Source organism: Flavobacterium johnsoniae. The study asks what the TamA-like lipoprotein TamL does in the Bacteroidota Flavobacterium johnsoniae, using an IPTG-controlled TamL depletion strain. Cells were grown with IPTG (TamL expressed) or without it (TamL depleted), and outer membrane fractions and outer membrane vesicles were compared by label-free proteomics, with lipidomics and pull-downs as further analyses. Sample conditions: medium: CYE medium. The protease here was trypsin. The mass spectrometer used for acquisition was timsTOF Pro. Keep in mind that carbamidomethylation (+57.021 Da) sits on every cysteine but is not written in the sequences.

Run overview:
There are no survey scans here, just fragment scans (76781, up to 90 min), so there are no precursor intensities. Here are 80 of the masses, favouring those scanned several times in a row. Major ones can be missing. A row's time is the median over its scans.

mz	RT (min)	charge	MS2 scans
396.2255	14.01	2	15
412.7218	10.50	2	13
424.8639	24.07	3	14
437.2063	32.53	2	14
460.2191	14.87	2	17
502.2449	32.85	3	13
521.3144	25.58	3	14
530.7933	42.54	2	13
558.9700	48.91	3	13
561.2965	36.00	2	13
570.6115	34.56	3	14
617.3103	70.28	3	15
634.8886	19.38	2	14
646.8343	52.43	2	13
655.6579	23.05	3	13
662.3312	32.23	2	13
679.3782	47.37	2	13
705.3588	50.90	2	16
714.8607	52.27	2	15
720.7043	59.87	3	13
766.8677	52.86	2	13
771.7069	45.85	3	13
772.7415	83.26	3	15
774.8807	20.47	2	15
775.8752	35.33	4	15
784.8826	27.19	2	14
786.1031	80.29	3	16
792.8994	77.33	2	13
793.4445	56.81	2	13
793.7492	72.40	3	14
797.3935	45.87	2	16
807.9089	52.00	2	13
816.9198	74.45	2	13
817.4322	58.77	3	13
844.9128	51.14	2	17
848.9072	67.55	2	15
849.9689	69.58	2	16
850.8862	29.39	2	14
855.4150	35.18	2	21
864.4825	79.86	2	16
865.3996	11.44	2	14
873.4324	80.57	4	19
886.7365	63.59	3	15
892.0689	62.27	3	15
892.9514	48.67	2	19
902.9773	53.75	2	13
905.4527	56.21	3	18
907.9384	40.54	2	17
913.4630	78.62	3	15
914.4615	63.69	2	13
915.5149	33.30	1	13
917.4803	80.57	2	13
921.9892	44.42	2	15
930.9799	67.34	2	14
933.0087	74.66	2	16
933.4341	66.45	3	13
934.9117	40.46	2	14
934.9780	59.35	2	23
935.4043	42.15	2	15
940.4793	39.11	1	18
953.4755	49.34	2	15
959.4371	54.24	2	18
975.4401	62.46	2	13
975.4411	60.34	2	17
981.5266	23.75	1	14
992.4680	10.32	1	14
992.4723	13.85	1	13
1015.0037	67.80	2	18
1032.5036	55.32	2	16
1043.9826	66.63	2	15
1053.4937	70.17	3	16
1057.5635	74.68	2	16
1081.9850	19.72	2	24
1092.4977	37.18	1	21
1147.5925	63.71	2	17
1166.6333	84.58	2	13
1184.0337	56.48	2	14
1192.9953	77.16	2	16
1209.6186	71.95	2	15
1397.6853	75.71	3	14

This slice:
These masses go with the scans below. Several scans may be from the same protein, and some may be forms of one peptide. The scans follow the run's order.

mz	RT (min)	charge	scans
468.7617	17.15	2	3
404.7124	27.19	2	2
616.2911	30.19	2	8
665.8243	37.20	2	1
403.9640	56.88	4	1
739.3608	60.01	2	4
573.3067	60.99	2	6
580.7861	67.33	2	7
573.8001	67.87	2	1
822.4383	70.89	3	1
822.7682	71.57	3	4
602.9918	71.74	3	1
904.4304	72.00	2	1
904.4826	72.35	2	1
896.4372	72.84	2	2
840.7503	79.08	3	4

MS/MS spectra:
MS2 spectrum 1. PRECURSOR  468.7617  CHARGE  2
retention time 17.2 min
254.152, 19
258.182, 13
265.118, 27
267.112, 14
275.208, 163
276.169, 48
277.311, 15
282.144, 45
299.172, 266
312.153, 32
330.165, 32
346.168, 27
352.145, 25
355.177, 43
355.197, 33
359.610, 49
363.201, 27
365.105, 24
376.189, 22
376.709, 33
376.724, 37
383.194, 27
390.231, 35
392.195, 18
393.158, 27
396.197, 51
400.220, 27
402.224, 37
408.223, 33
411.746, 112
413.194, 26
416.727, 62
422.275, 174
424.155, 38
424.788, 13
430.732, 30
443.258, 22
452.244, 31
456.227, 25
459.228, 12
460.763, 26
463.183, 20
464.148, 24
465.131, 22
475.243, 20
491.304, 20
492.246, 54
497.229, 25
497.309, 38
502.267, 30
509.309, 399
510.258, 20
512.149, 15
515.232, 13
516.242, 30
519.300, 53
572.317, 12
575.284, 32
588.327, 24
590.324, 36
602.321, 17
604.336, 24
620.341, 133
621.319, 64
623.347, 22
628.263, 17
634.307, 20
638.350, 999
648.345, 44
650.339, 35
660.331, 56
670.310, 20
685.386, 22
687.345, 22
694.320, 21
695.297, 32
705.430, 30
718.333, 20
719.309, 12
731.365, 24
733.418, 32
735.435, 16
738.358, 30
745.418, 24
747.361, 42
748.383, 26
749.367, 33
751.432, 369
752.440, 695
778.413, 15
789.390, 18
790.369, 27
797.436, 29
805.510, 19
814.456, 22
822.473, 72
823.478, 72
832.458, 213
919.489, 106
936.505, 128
Best candidate: NALESFKK (prob. 0.99)
Protein: Protease-4 (SAMN05444388_101194, A0A1M5G010)
Labelled peaks:
258.182 → y2-NH3
275.208 → y2
276.169 → internal-FK
282.144 → b3-NH3
299.172 → b3
312.153 → internal-LES-H2O
330.165 → internal-LES
363.201 → internal-SFK
422.275 → y3
492.246 → internal-ESFK
509.309 → y4
620.341 → y5-H2O
621.319 → y5-NH3
638.350 → y5
733.418 → y6-H2O
751.432 → y6
822.473 → y7
823.478 → y7 13C

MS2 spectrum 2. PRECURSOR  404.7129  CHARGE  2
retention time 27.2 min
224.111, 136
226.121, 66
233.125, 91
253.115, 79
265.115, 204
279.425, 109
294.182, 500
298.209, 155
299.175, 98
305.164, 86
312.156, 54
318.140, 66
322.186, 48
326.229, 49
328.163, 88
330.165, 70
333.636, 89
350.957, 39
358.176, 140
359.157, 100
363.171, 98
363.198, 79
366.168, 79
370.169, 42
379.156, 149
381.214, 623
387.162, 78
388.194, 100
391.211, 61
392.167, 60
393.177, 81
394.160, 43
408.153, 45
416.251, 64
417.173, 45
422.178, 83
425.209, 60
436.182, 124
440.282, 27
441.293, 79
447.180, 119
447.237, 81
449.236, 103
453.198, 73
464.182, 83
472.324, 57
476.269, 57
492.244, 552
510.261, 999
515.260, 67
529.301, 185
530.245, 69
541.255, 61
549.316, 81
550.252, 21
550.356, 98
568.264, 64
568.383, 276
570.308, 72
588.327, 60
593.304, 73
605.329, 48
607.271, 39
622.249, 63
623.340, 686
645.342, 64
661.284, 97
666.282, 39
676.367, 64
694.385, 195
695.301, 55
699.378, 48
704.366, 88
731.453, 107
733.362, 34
Relative to scan 1, the neutral mass is about 128.10 Da lighter. Shared peaks include that scan's b3. Shifted by that mass: scan 1's y3 to 294.182 (y2 here), y4 to 381.214 (y3 here), y5 to 510.261 (y4 here), y6 to 623.340 (y5 here), y7 to 694.385 (y6 here).
Best candidate: NALESFK (prob. 0.99)
Protein: Protease-4 (SAMN05444388_101194, A0A1M5G010)
Labelled peaks:
294.182 → y2
299.175 → b3
363.198 → y3-H2O
381.214 → y3
492.244 → y4-H2O
510.261 → y4
605.329 → y5-H2O
623.340 → y5
676.367 → y6-H2O
694.385 → y6

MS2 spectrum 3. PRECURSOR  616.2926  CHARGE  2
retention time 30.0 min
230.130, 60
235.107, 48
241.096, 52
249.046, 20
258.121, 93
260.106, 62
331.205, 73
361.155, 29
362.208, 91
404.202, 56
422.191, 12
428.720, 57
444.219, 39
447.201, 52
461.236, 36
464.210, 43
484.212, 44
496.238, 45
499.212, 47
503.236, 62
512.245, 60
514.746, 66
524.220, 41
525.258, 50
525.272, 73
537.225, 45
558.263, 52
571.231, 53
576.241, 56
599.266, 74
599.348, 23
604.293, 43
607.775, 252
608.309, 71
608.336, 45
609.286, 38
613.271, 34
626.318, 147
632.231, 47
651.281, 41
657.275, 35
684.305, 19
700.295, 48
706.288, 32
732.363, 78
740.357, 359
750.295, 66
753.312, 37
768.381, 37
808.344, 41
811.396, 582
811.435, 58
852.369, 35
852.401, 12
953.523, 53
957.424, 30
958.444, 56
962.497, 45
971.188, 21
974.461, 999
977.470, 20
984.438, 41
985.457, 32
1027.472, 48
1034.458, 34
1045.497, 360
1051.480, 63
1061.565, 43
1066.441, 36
Best candidate: WAYANTYSQK (prob. 0.99)
Protein: Protease-4 (SAMN05444388_101194, A0A1M5G010)
Labelled peaks:
230.130 → a2
235.107 → internal-AY
258.121 → b2
362.208 → y3
514.746 → y9-NH3++
525.272 → y4
607.775 → prec-NH3++
608.309 → y5-H2O
609.286 → y5-NH3
626.318 → y5
740.357 → y6
811.396 → y7
852.369 → b7-H2O
957.424 → b8
974.461 → y8
1027.472 → y9-H2O
1045.497 → y9

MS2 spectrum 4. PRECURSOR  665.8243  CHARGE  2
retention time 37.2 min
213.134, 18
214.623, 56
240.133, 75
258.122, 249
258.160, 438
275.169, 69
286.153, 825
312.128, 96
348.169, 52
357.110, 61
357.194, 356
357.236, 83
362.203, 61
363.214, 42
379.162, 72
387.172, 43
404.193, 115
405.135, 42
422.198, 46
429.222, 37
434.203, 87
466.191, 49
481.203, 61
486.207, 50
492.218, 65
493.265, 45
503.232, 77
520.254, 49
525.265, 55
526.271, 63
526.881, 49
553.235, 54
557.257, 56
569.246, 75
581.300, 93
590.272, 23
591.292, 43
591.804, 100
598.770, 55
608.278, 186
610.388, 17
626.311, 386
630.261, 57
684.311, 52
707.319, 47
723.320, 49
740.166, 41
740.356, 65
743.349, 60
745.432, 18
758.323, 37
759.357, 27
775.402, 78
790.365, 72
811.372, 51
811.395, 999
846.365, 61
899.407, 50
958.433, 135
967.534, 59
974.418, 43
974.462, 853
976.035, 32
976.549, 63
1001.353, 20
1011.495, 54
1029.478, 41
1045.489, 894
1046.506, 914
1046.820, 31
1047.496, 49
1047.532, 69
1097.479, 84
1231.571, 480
Relative to scan 3, this peptide measures about 99.06 Da heavier. The peaks in common include that scan's y3, y4, y5, y6, y7, y8 and y9.
Best candidate: VWAYANTYSQK (prob. 0.99)
Protein: Protease-4 (SAMN05444388_101194, A0A1M5G010)
Labelled peaks:
258.122 → internal-WA
258.160 → a2
275.169 → y2
286.153 → b2
357.194 → b3
362.203 → y3
379.162 → internal-NTY
466.191 → internal-NTYS
520.254 → b4
525.265 → y4
591.292 → b5
626.311 → y5
723.320 → y6-NH3
740.356 → y6
811.395 → y7
974.462 → y8
1045.489 → y9
1231.571 → y10

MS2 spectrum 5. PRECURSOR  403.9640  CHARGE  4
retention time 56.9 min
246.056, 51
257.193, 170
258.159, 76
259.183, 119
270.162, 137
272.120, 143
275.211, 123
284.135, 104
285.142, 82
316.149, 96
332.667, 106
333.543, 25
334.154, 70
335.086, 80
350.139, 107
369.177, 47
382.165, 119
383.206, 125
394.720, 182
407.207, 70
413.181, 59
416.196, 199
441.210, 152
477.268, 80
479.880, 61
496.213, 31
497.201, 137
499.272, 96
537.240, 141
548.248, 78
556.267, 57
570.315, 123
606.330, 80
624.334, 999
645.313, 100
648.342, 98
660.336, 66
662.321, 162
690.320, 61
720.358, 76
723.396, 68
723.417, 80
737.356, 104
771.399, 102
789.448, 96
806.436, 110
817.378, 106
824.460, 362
Best candidate: YKDPWVTVFSDKK (prob. 0.99)
Protein: Protease-4 (SAMN05444388_101194, A0A1M5G010)
Labelled peaks:
275.211 → y2
383.206 → internal-PWV
477.268 → y4
606.330 → y5-H2O
624.334 → y5
690.320 → b5
723.396 → y6
806.436 → y7-H2O
824.460 → y7

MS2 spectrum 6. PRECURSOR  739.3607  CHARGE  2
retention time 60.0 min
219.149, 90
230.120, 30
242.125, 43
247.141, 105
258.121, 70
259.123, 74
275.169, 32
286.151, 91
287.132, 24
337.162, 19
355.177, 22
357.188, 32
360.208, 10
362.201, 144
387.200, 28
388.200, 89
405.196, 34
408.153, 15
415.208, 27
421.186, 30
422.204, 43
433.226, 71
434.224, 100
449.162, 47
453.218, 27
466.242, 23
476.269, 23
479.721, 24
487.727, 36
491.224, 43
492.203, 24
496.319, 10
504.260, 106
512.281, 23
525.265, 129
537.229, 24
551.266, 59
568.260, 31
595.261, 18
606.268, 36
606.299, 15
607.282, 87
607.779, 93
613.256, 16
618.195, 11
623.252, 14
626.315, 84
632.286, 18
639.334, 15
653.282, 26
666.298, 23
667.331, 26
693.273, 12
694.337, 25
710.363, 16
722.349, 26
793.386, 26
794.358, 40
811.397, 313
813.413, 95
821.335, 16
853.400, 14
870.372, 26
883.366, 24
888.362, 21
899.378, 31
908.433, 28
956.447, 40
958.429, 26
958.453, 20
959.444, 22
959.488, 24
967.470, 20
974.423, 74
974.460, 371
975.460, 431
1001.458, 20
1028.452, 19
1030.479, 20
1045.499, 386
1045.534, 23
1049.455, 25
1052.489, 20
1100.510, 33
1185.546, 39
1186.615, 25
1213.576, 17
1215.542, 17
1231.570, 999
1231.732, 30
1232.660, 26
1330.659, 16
Against scan 4, the neutral mass is about 147.07 Da heavier. Shared peaks include scan 4's y2, y3, y4, y5, y7, y8, y9 and y10. Moved by the same mass: scan 4's b2 to 433.226 (b3 here), b3 to 504.260 (b4 here), b4 to 667.331 (b5 here).
Best candidate: FVWAYANTYSQK (prob. 0.99)
Protein: Protease-4 (SAMN05444388_101194, A0A1M5G010)
Labelled peaks:
219.149 → a2
247.141 → b2
275.169 → y2
362.201 → y3
415.208 → b3-H2O
421.186 → internal-WAY
433.226 → b3
476.269 → a4
487.727 → y8++
504.260 → b4
525.265 → y4
607.282 → y10-H2O++
607.779 → y10-NH3++
626.315 → y5
667.331 → b5
722.349 → y6-H2O
793.386 → y7-H2O
794.358 → y7-NH3
811.397 → y7
956.447 → y8-H2O
974.460 → y8
975.460 → y8 13C
1028.452 → y9-NH3
1045.499 → y9
1185.546 → b10-H2O
1213.576 → y10-H2O
1231.570 → y10
1330.659 → y11

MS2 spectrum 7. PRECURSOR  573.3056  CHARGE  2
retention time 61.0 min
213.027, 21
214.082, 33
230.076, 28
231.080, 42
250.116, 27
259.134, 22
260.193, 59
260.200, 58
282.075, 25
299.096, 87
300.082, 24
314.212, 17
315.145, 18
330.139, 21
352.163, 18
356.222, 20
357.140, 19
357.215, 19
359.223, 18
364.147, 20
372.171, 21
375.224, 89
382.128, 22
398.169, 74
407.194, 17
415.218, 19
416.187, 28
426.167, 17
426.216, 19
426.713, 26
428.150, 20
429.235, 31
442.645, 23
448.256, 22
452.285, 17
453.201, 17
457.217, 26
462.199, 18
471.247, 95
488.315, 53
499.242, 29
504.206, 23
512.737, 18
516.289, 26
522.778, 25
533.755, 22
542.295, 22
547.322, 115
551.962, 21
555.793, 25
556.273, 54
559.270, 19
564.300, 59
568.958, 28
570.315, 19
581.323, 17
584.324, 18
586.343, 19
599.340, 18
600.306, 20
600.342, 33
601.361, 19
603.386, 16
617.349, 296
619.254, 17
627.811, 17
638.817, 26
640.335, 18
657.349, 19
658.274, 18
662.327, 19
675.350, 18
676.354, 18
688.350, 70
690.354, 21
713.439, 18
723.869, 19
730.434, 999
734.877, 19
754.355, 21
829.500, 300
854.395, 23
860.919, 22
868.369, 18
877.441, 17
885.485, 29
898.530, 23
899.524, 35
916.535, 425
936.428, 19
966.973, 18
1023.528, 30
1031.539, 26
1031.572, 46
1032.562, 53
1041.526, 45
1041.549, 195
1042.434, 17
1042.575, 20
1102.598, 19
Best candidate: NDSVIELDLK (prob. 0.99)
Protein: Protease-4 (SAMN05444388_101194, A0A1M5G010)
Labelled peaks:
230.076 → b2
260.200 → y2
299.096 → b3-H2O
300.082 → b3-NH3
357.215 → y3-H2O
375.224 → y3
398.169 → b4-H2O
415.218 → internal-DSVI
429.235 → internal-SVIE
471.247 → internal-IELD
488.315 → y4
516.289 → y9++
564.300 → prec-H2O++
599.340 → y5-H2O
617.349 → y5
730.434 → y6
754.355 → b7-NH3
829.500 → y7
898.530 → y8-H2O
899.524 → y8-NH3
916.535 → y8
1031.572 → y9

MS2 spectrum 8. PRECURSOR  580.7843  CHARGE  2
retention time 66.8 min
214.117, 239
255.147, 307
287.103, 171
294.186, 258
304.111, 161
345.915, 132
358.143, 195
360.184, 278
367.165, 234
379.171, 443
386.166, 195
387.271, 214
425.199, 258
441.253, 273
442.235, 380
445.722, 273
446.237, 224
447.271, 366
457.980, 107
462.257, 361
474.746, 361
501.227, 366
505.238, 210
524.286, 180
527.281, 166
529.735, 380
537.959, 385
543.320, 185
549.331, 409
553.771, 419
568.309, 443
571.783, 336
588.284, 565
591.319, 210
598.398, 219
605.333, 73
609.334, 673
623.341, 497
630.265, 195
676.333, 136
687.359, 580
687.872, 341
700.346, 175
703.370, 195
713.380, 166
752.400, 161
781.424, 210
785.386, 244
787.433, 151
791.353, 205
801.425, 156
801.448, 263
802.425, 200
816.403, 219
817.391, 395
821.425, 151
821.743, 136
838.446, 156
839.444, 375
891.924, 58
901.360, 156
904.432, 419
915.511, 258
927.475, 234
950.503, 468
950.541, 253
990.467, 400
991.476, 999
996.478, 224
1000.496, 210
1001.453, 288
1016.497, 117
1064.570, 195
Best candidate: GLSSEVM(+15.99)FFK (prob. 0.90)
Protein: Protease-4 (SAMN05444388_101194, A0A1M5G010)
Labelled peaks:
294.186 → y2
441.253 → y3
571.783 → prec-H2O++
588.284 → y4
687.359 → y5
752.400 → y6-CH4SO
816.403 → y6
990.467 → y8

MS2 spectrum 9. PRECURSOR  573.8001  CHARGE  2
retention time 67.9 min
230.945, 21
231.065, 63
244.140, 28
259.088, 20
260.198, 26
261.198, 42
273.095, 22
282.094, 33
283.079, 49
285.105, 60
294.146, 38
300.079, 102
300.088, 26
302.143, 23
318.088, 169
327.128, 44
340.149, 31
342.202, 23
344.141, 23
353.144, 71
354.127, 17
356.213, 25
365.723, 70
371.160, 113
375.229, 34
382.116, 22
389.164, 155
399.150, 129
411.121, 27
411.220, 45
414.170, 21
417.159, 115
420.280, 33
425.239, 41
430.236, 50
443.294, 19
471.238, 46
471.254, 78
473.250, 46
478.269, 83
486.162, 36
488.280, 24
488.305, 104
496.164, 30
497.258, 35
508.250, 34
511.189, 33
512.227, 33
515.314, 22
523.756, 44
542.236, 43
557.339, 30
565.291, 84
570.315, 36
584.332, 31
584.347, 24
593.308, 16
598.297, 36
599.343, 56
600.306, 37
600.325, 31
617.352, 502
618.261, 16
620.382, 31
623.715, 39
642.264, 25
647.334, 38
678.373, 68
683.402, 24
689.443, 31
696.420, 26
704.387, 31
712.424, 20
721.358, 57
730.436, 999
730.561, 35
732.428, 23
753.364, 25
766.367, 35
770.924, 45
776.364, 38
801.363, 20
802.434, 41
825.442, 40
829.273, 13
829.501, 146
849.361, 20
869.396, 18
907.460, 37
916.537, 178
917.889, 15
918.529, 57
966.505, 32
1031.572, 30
Against scan 7, the neutral mass is about 0.99 Da heavier. Recurring here: that scan's y2, y3, y4, y5, y6, y7, y8 and y9. Moved by the same mass: that scan's b2 to 231.065.
Best candidate: N(+0.98)DSVIELDLK (prob. 0.99)
Protein: Protease-4 (SAMN05444388_101194, A0A1M5G010)
Labelled peaks:
231.065 → b2
260.198 → y2
300.079 → b3-H2O
318.088 → b3
342.202 → internal-VIE
365.723 → y6++
375.229 → y3
389.164 → a4
399.150 → b4-H2O
417.159 → b4
488.305 → y4
512.227 → b5-H2O
565.291 → prec-NH3++
599.343 → y5-H2O
600.325 → y5-NH3
617.352 → y5
642.264 → b6-NH3
712.424 → y6-H2O
730.436 → y6
829.501 → y7
869.396 → b8-H2O
916.537 → y8
1031.572 → y9

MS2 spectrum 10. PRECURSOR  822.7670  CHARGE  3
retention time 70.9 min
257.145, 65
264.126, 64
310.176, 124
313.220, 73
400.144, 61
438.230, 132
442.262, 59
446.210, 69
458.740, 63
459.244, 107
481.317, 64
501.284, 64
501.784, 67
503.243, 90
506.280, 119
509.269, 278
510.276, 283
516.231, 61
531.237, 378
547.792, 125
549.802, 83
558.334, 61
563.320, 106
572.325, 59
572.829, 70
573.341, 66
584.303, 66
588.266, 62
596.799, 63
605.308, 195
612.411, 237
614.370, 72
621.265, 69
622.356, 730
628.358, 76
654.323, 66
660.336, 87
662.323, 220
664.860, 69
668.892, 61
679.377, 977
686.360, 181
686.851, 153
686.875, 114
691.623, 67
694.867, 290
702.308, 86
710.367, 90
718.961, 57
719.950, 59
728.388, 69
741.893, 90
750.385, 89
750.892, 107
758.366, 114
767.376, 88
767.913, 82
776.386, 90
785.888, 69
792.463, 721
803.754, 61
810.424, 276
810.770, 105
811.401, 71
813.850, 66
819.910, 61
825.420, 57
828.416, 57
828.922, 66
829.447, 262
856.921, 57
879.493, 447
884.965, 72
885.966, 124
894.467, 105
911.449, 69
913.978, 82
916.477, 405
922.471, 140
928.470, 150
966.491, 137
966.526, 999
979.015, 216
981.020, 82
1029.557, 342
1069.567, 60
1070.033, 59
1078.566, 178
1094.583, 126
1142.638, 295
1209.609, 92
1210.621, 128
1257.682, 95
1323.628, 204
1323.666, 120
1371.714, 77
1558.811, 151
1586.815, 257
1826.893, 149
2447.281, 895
Best candidate: TDSNIKGISILNDQSSLGLAQYK isolated at M+1 (prob. 0.99)
Protein: Protease-4 (SAMN05444388_101194, A0A1M5G010)
Labelled peaks:
310.176 → y2
400.144 → b4-H2O
438.230 → y3
458.740 → b9++
459.244 → b9++ 13C
503.243 → a5
506.280 → b10-H2O++
509.269 → y4
510.276 → y4 13C
531.237 → b5
547.792 → y10++
563.320 → b11-NH3++
596.799 → y11-NH3++
605.308 → y11++
622.356 → y5
662.323 → y12++
679.377 → y6
686.360 → b13++
710.367 → y13-NH3++
750.385 → b14++
750.892 → b14++ 13C
792.463 → y7
810.424 → y15-NH3++
828.416 → b16-H2O++
828.922 → b16-H2O++ 13C
829.447 → b8
879.493 → y8
884.965 → b17-H2O++
916.477 → b9
922.471 → b18++
966.526 → y9
979.015 → b19++
1029.557 → b10
1069.567 → b21-H2O++
1070.033 → b21-NH3++
1078.566 → b21++
1094.583 → y10
1142.638 → b11
1209.609 → y11
1210.621 → y11 13C
1323.666 → y12
1371.714 → b13
1558.811 → a15
1586.815 → b15
1826.893 → b18-NH3

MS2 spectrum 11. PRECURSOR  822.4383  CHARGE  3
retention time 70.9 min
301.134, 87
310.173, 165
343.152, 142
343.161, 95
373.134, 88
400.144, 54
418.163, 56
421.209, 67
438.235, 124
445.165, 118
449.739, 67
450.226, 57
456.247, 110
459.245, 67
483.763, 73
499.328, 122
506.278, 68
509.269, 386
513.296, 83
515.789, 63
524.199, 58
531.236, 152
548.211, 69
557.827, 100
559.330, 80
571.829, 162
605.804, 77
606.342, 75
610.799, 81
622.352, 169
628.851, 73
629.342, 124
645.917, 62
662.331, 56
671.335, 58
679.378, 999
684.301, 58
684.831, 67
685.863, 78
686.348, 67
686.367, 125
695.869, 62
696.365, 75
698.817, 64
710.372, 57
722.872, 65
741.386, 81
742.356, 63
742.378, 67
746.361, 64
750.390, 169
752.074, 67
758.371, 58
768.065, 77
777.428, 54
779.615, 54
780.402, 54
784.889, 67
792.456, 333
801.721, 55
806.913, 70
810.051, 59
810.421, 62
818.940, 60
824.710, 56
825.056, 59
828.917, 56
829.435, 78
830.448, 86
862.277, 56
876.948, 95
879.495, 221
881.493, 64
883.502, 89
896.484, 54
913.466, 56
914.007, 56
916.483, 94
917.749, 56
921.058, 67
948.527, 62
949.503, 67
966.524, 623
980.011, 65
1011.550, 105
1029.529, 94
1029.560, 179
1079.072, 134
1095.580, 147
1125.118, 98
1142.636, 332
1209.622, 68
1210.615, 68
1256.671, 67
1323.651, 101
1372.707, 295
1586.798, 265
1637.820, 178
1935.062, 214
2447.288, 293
Best candidate: TDSNIKGISILNDQSSLGLAQYK (prob. 0.99)
Protein: Protease-4 (SAMN05444388_101194, A0A1M5G010)
Labelled peaks:
310.173 → y2
343.161 → internal-LND
400.144 → b4-H2O
418.163 → b4
421.209 → y3-NH3
438.235 → y3
445.165 → internal-NDQS
449.739 → b9-H2O++
450.226 → b9-NH3++
456.247 → internal-ILND
483.763 → y9++
506.278 → b10-H2O++
509.269 → y4
531.236 → b5
571.829 → b11++
622.352 → y5
628.851 → b12++
662.331 → y12++
679.378 → y6
686.367 → b13++
710.372 → y13-NH3++
741.386 → b14-H2O++
750.390 → b14++
784.889 → b15-H2O++
792.456 → y7
810.421 → y15-NH3++
818.940 → y15++
828.917 → b16-NH3++
829.435 → b8
879.495 → y8
913.466 → b18-H2O++
916.483 → b9
948.527 → y9-H2O
949.503 → y9-NH3
966.524 → y9
1011.550 → b10-H2O
1029.560 → b10
1125.118 → y21++
1142.636 → b11
1209.622 → y11
1210.615 → y11 13C
1256.671 → b12
1323.651 → y12
1586.798 → b15
1935.062 → y18

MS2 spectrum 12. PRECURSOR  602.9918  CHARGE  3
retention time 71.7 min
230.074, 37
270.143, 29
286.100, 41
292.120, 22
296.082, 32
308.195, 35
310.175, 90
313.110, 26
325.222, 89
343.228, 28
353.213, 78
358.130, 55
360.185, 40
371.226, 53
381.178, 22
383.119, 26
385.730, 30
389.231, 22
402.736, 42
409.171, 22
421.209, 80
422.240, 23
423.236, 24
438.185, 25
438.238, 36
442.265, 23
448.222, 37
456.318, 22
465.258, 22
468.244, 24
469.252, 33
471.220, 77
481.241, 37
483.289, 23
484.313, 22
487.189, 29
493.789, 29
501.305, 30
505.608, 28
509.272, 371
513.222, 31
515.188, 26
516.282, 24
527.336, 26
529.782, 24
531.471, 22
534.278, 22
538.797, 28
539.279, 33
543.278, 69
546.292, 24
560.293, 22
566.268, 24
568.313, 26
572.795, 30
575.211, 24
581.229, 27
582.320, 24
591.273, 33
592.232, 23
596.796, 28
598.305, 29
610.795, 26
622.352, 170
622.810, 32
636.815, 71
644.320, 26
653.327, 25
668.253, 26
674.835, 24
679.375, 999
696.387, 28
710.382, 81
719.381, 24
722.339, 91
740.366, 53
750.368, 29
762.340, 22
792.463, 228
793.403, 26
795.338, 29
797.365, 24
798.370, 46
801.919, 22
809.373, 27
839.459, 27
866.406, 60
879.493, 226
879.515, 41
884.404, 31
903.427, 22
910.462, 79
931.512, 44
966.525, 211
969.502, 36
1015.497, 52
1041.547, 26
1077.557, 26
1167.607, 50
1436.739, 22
Relative to scan 11, the neutral mass is about 658.34 Da lighter. The peaks in common include that scan's y2, y3, y4, y5, y6, y7, y8 and y9. Moved by the same mass: that scan's b10 to 371.226 (b4 here).
Best candidate: GISILNDQSSLGLAQYK (prob. 0.99)
Protein: Protease-4 (SAMN05444388_101194, A0A1M5G010)
Labelled peaks:
310.175 → y2
353.213 → b4-H2O
371.226 → b4
421.209 → y3-NH3
438.238 → y3
456.318 → a5
471.220 → internal-LNDQ
484.313 → b5
509.272 → y4
538.797 → y10-H2O++
539.279 → y10-NH3++
546.292 → y15+++
596.796 → y11-NH3++
622.352 → y5
653.327 → y12-H2O++
679.375 → y6
792.463 → y7
879.493 → y8
910.462 → b9-H2O
966.525 → y9
1015.497 → b10
1077.557 → y10-NH3
1167.607 → b12-H2O
1436.739 → y13

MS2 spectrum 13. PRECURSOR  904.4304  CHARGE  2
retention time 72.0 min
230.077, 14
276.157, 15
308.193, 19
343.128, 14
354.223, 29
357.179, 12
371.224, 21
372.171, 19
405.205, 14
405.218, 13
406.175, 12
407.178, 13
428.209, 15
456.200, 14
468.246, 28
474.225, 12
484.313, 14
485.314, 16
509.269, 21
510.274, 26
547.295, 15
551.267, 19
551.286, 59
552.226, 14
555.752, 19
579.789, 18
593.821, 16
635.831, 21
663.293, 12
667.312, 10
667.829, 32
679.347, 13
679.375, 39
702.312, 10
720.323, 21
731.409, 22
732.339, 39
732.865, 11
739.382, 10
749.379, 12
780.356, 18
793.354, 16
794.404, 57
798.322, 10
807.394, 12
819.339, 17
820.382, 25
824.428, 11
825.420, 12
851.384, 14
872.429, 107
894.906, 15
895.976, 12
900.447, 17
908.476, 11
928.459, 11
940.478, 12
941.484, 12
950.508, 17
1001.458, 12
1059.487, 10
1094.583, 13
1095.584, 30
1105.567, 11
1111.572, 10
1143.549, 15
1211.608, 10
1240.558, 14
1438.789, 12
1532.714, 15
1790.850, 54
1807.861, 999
Best candidate: GLSSEVM(+15.99)FFKDFQEK (prob. 0.90)
Protein: Protease-4 (SAMN05444388_101194, A0A1M5G010)
Labelled peaks:
276.157 → y2
474.225 → b5
551.286 → y4
635.831 → y10-CH4SO++
667.829 → y10++
702.312 → b7-H2O
720.323 → b7
732.339 → y11++
794.404 → y6
941.484 → y7
1240.558 → b11-NH3
1532.714 → b13
1807.861 → prec

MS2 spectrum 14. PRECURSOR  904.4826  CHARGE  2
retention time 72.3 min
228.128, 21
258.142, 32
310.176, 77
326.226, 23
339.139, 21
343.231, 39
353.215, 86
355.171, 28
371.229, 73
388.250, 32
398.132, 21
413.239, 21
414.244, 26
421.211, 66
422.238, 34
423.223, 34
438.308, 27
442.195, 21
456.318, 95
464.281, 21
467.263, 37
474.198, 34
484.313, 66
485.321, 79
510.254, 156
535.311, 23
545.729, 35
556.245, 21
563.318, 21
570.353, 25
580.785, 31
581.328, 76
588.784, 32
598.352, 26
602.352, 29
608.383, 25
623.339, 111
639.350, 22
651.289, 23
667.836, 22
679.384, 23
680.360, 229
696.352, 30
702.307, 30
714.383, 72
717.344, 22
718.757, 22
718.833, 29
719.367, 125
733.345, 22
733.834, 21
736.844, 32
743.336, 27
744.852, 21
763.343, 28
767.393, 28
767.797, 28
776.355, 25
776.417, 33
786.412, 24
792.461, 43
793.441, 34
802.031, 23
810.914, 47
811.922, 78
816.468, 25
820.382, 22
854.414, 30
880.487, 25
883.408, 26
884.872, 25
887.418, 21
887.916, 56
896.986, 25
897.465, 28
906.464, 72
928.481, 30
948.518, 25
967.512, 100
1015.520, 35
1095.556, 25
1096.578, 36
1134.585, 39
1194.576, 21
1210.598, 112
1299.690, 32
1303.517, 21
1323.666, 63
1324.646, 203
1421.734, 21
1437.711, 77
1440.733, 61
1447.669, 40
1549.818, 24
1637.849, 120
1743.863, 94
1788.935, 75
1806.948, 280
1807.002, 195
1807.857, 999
Against scan 12, this peptide measures about 1.00 Da heavier. Recurring here: scan 12's b4, b5 and y2. Shifted by that mass: that scan's y5 to 623.339, y6 to 680.360, y8 to 880.487, y9 to 967.512, y13 to 1437.711.
Best candidate: GISILNDQSSLGLAQ(+0.98)YK (prob. 0.95)
Protein: Protease-4 (SAMN05444388_101194, A0A1M5G010)
Labelled peaks:
258.142 → b3
310.176 → y2
343.231 → a4
353.215 → b4-H2O
371.229 → b4
421.211 → y3-H2O
456.318 → a5
484.313 → b5
510.254 → y4
581.328 → b6-NH3
598.352 → b6
623.339 → y5
680.360 → y6
696.352 → b7-NH3
719.367 → y13++
767.393 → y14-NH3++
776.417 → y7-NH3
793.441 → y7
810.914 → y15-NH3++
880.487 → y8
928.481 → b9
967.512 → y9
1015.520 → b10
1095.556 → y10
1210.598 → y11
1324.646 → y12
1437.711 → y13
1637.849 → y15

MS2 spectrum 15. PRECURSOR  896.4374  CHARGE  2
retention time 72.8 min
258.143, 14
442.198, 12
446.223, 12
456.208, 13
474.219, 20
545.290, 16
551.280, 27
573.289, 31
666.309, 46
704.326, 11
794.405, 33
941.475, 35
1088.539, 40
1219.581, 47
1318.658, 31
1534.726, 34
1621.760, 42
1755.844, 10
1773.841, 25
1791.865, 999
Against scan 13, the neutral mass is about 15.99 Da lighter. Recurring here: scan 13's b5, y4, y6 and y7. Moved by the same mass: that scan's b7 to 704.326.
Best candidate: GLSSEVMFFKDFQEK (prob. 0.99)
Protein: Protease-4 (SAMN05444388_101194, A0A1M5G010)
Labelled peaks:
258.143 → b3
446.223 → a5
456.208 → b5-H2O
474.219 → b5
545.290 → a6
551.280 → y4
573.289 → b6
666.309 → y5
704.326 → b7
794.405 → y6
941.475 → y7
1088.539 → y8
1219.581 → y9
1318.658 → y10
1534.726 → y12
1621.760 → y13
1791.865 → prec

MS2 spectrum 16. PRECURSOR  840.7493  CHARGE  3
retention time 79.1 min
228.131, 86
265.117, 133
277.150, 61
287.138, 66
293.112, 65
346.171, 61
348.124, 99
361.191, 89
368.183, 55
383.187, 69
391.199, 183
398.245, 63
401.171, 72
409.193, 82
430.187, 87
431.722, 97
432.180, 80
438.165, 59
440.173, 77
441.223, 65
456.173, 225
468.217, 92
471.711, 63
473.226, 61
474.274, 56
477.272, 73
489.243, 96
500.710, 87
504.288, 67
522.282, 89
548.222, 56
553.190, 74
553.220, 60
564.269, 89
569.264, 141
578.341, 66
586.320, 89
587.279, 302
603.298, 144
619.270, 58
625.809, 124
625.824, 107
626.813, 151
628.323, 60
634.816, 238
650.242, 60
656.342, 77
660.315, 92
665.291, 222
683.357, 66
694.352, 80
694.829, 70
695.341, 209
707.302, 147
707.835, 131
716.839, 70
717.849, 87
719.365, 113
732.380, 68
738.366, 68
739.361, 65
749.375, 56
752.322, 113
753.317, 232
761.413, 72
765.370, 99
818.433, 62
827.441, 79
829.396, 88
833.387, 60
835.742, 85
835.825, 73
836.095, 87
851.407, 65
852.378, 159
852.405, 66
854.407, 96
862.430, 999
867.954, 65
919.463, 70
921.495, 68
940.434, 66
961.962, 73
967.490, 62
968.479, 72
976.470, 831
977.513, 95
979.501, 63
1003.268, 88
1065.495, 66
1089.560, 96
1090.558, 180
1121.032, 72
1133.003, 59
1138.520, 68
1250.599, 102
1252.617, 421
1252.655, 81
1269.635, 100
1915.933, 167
Best candidate: EYYLNSVANTIYLNPAGDLDFK (prob. 0.99)
Protein: Protease-4 (SAMN05444388_101194, A0A1M5G010)
Labelled peaks:
265.117 → a2
277.150 → y2-NH3
293.112 → b2
383.187 → y7++
391.199 → y3-H2O
431.722 → y8++
438.165 → b3-H2O
456.173 → b3
504.288 → y4-H2O
522.282 → y4
569.264 → b4
626.813 → y11++
665.291 → b5-H2O
683.357 → y12++
694.352 → y6
752.322 → b6-H2O
753.317 → b6-NH3
765.370 → y7
851.407 → b7-H2O
852.378 → b7-NH3
852.405 → b7-H2O 13C
862.430 → y8
919.463 → y17++
940.434 → b8
967.490 → y18-H2O++
976.470 → y9
1089.560 → y10
1138.520 → b10-NH3
1250.599 → b11-H2O
1252.617 → y11

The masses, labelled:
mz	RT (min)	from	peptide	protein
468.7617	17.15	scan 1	NALESFKK	Protease-4 (A0A1M5G010)
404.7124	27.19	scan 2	NALESFK	Protease-4 (A0A1M5G010)
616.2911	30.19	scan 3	WAYANTYSQK	Protease-4 (A0A1M5G010)
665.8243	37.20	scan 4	VWAYANTYSQK	Protease-4 (A0A1M5G010)
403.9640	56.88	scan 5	YKDPWVTVFSDKK	Protease-4 (A0A1M5G010)
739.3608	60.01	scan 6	FVWAYANTYSQK	Protease-4 (A0A1M5G010)
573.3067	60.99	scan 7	NDSVIELDLK	Protease-4 (A0A1M5G010)
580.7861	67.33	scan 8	GLSSEVM(+15.99)FFK	Protease-4 (A0A1M5G010)
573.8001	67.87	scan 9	N(+0.98)DSVIELDLK	Protease-4 (A0A1M5G010)
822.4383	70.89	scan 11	TDSNIKGISILNDQSSLGLAQYK	Protease-4 (A0A1M5G010)
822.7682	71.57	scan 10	TDSNIKGISILNDQSSLGLAQYK isolated at M+1	Protease-4 (A0A1M5G010)
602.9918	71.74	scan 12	GISILNDQSSLGLAQYK	Protease-4 (A0A1M5G010)
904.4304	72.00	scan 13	GLSSEVM(+15.99)FFKDFQEK	Protease-4 (A0A1M5G010)
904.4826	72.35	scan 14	GISILNDQSSLGLAQ(+0.98)YK	Protease-4 (A0A1M5G010)
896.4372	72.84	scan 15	GLSSEVMFFKDFQEK	Protease-4 (A0A1M5G010)
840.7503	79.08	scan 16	EYYLNSVANTIYLNPAGDLDFK	Protease-4 (A0A1M5G010)

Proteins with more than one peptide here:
- Scans 1, 2, 3, 4, 5, 6, 7, 8, 9, 10, 11, 12, 13, 14, 15 and 16: 12 peptides of Protease-4 (SAMN05444388_101194, A0A1M5G010). These scans cover residues 42-51, 61-73, 89-111, 115-122 and 126-174 of its 585 residues.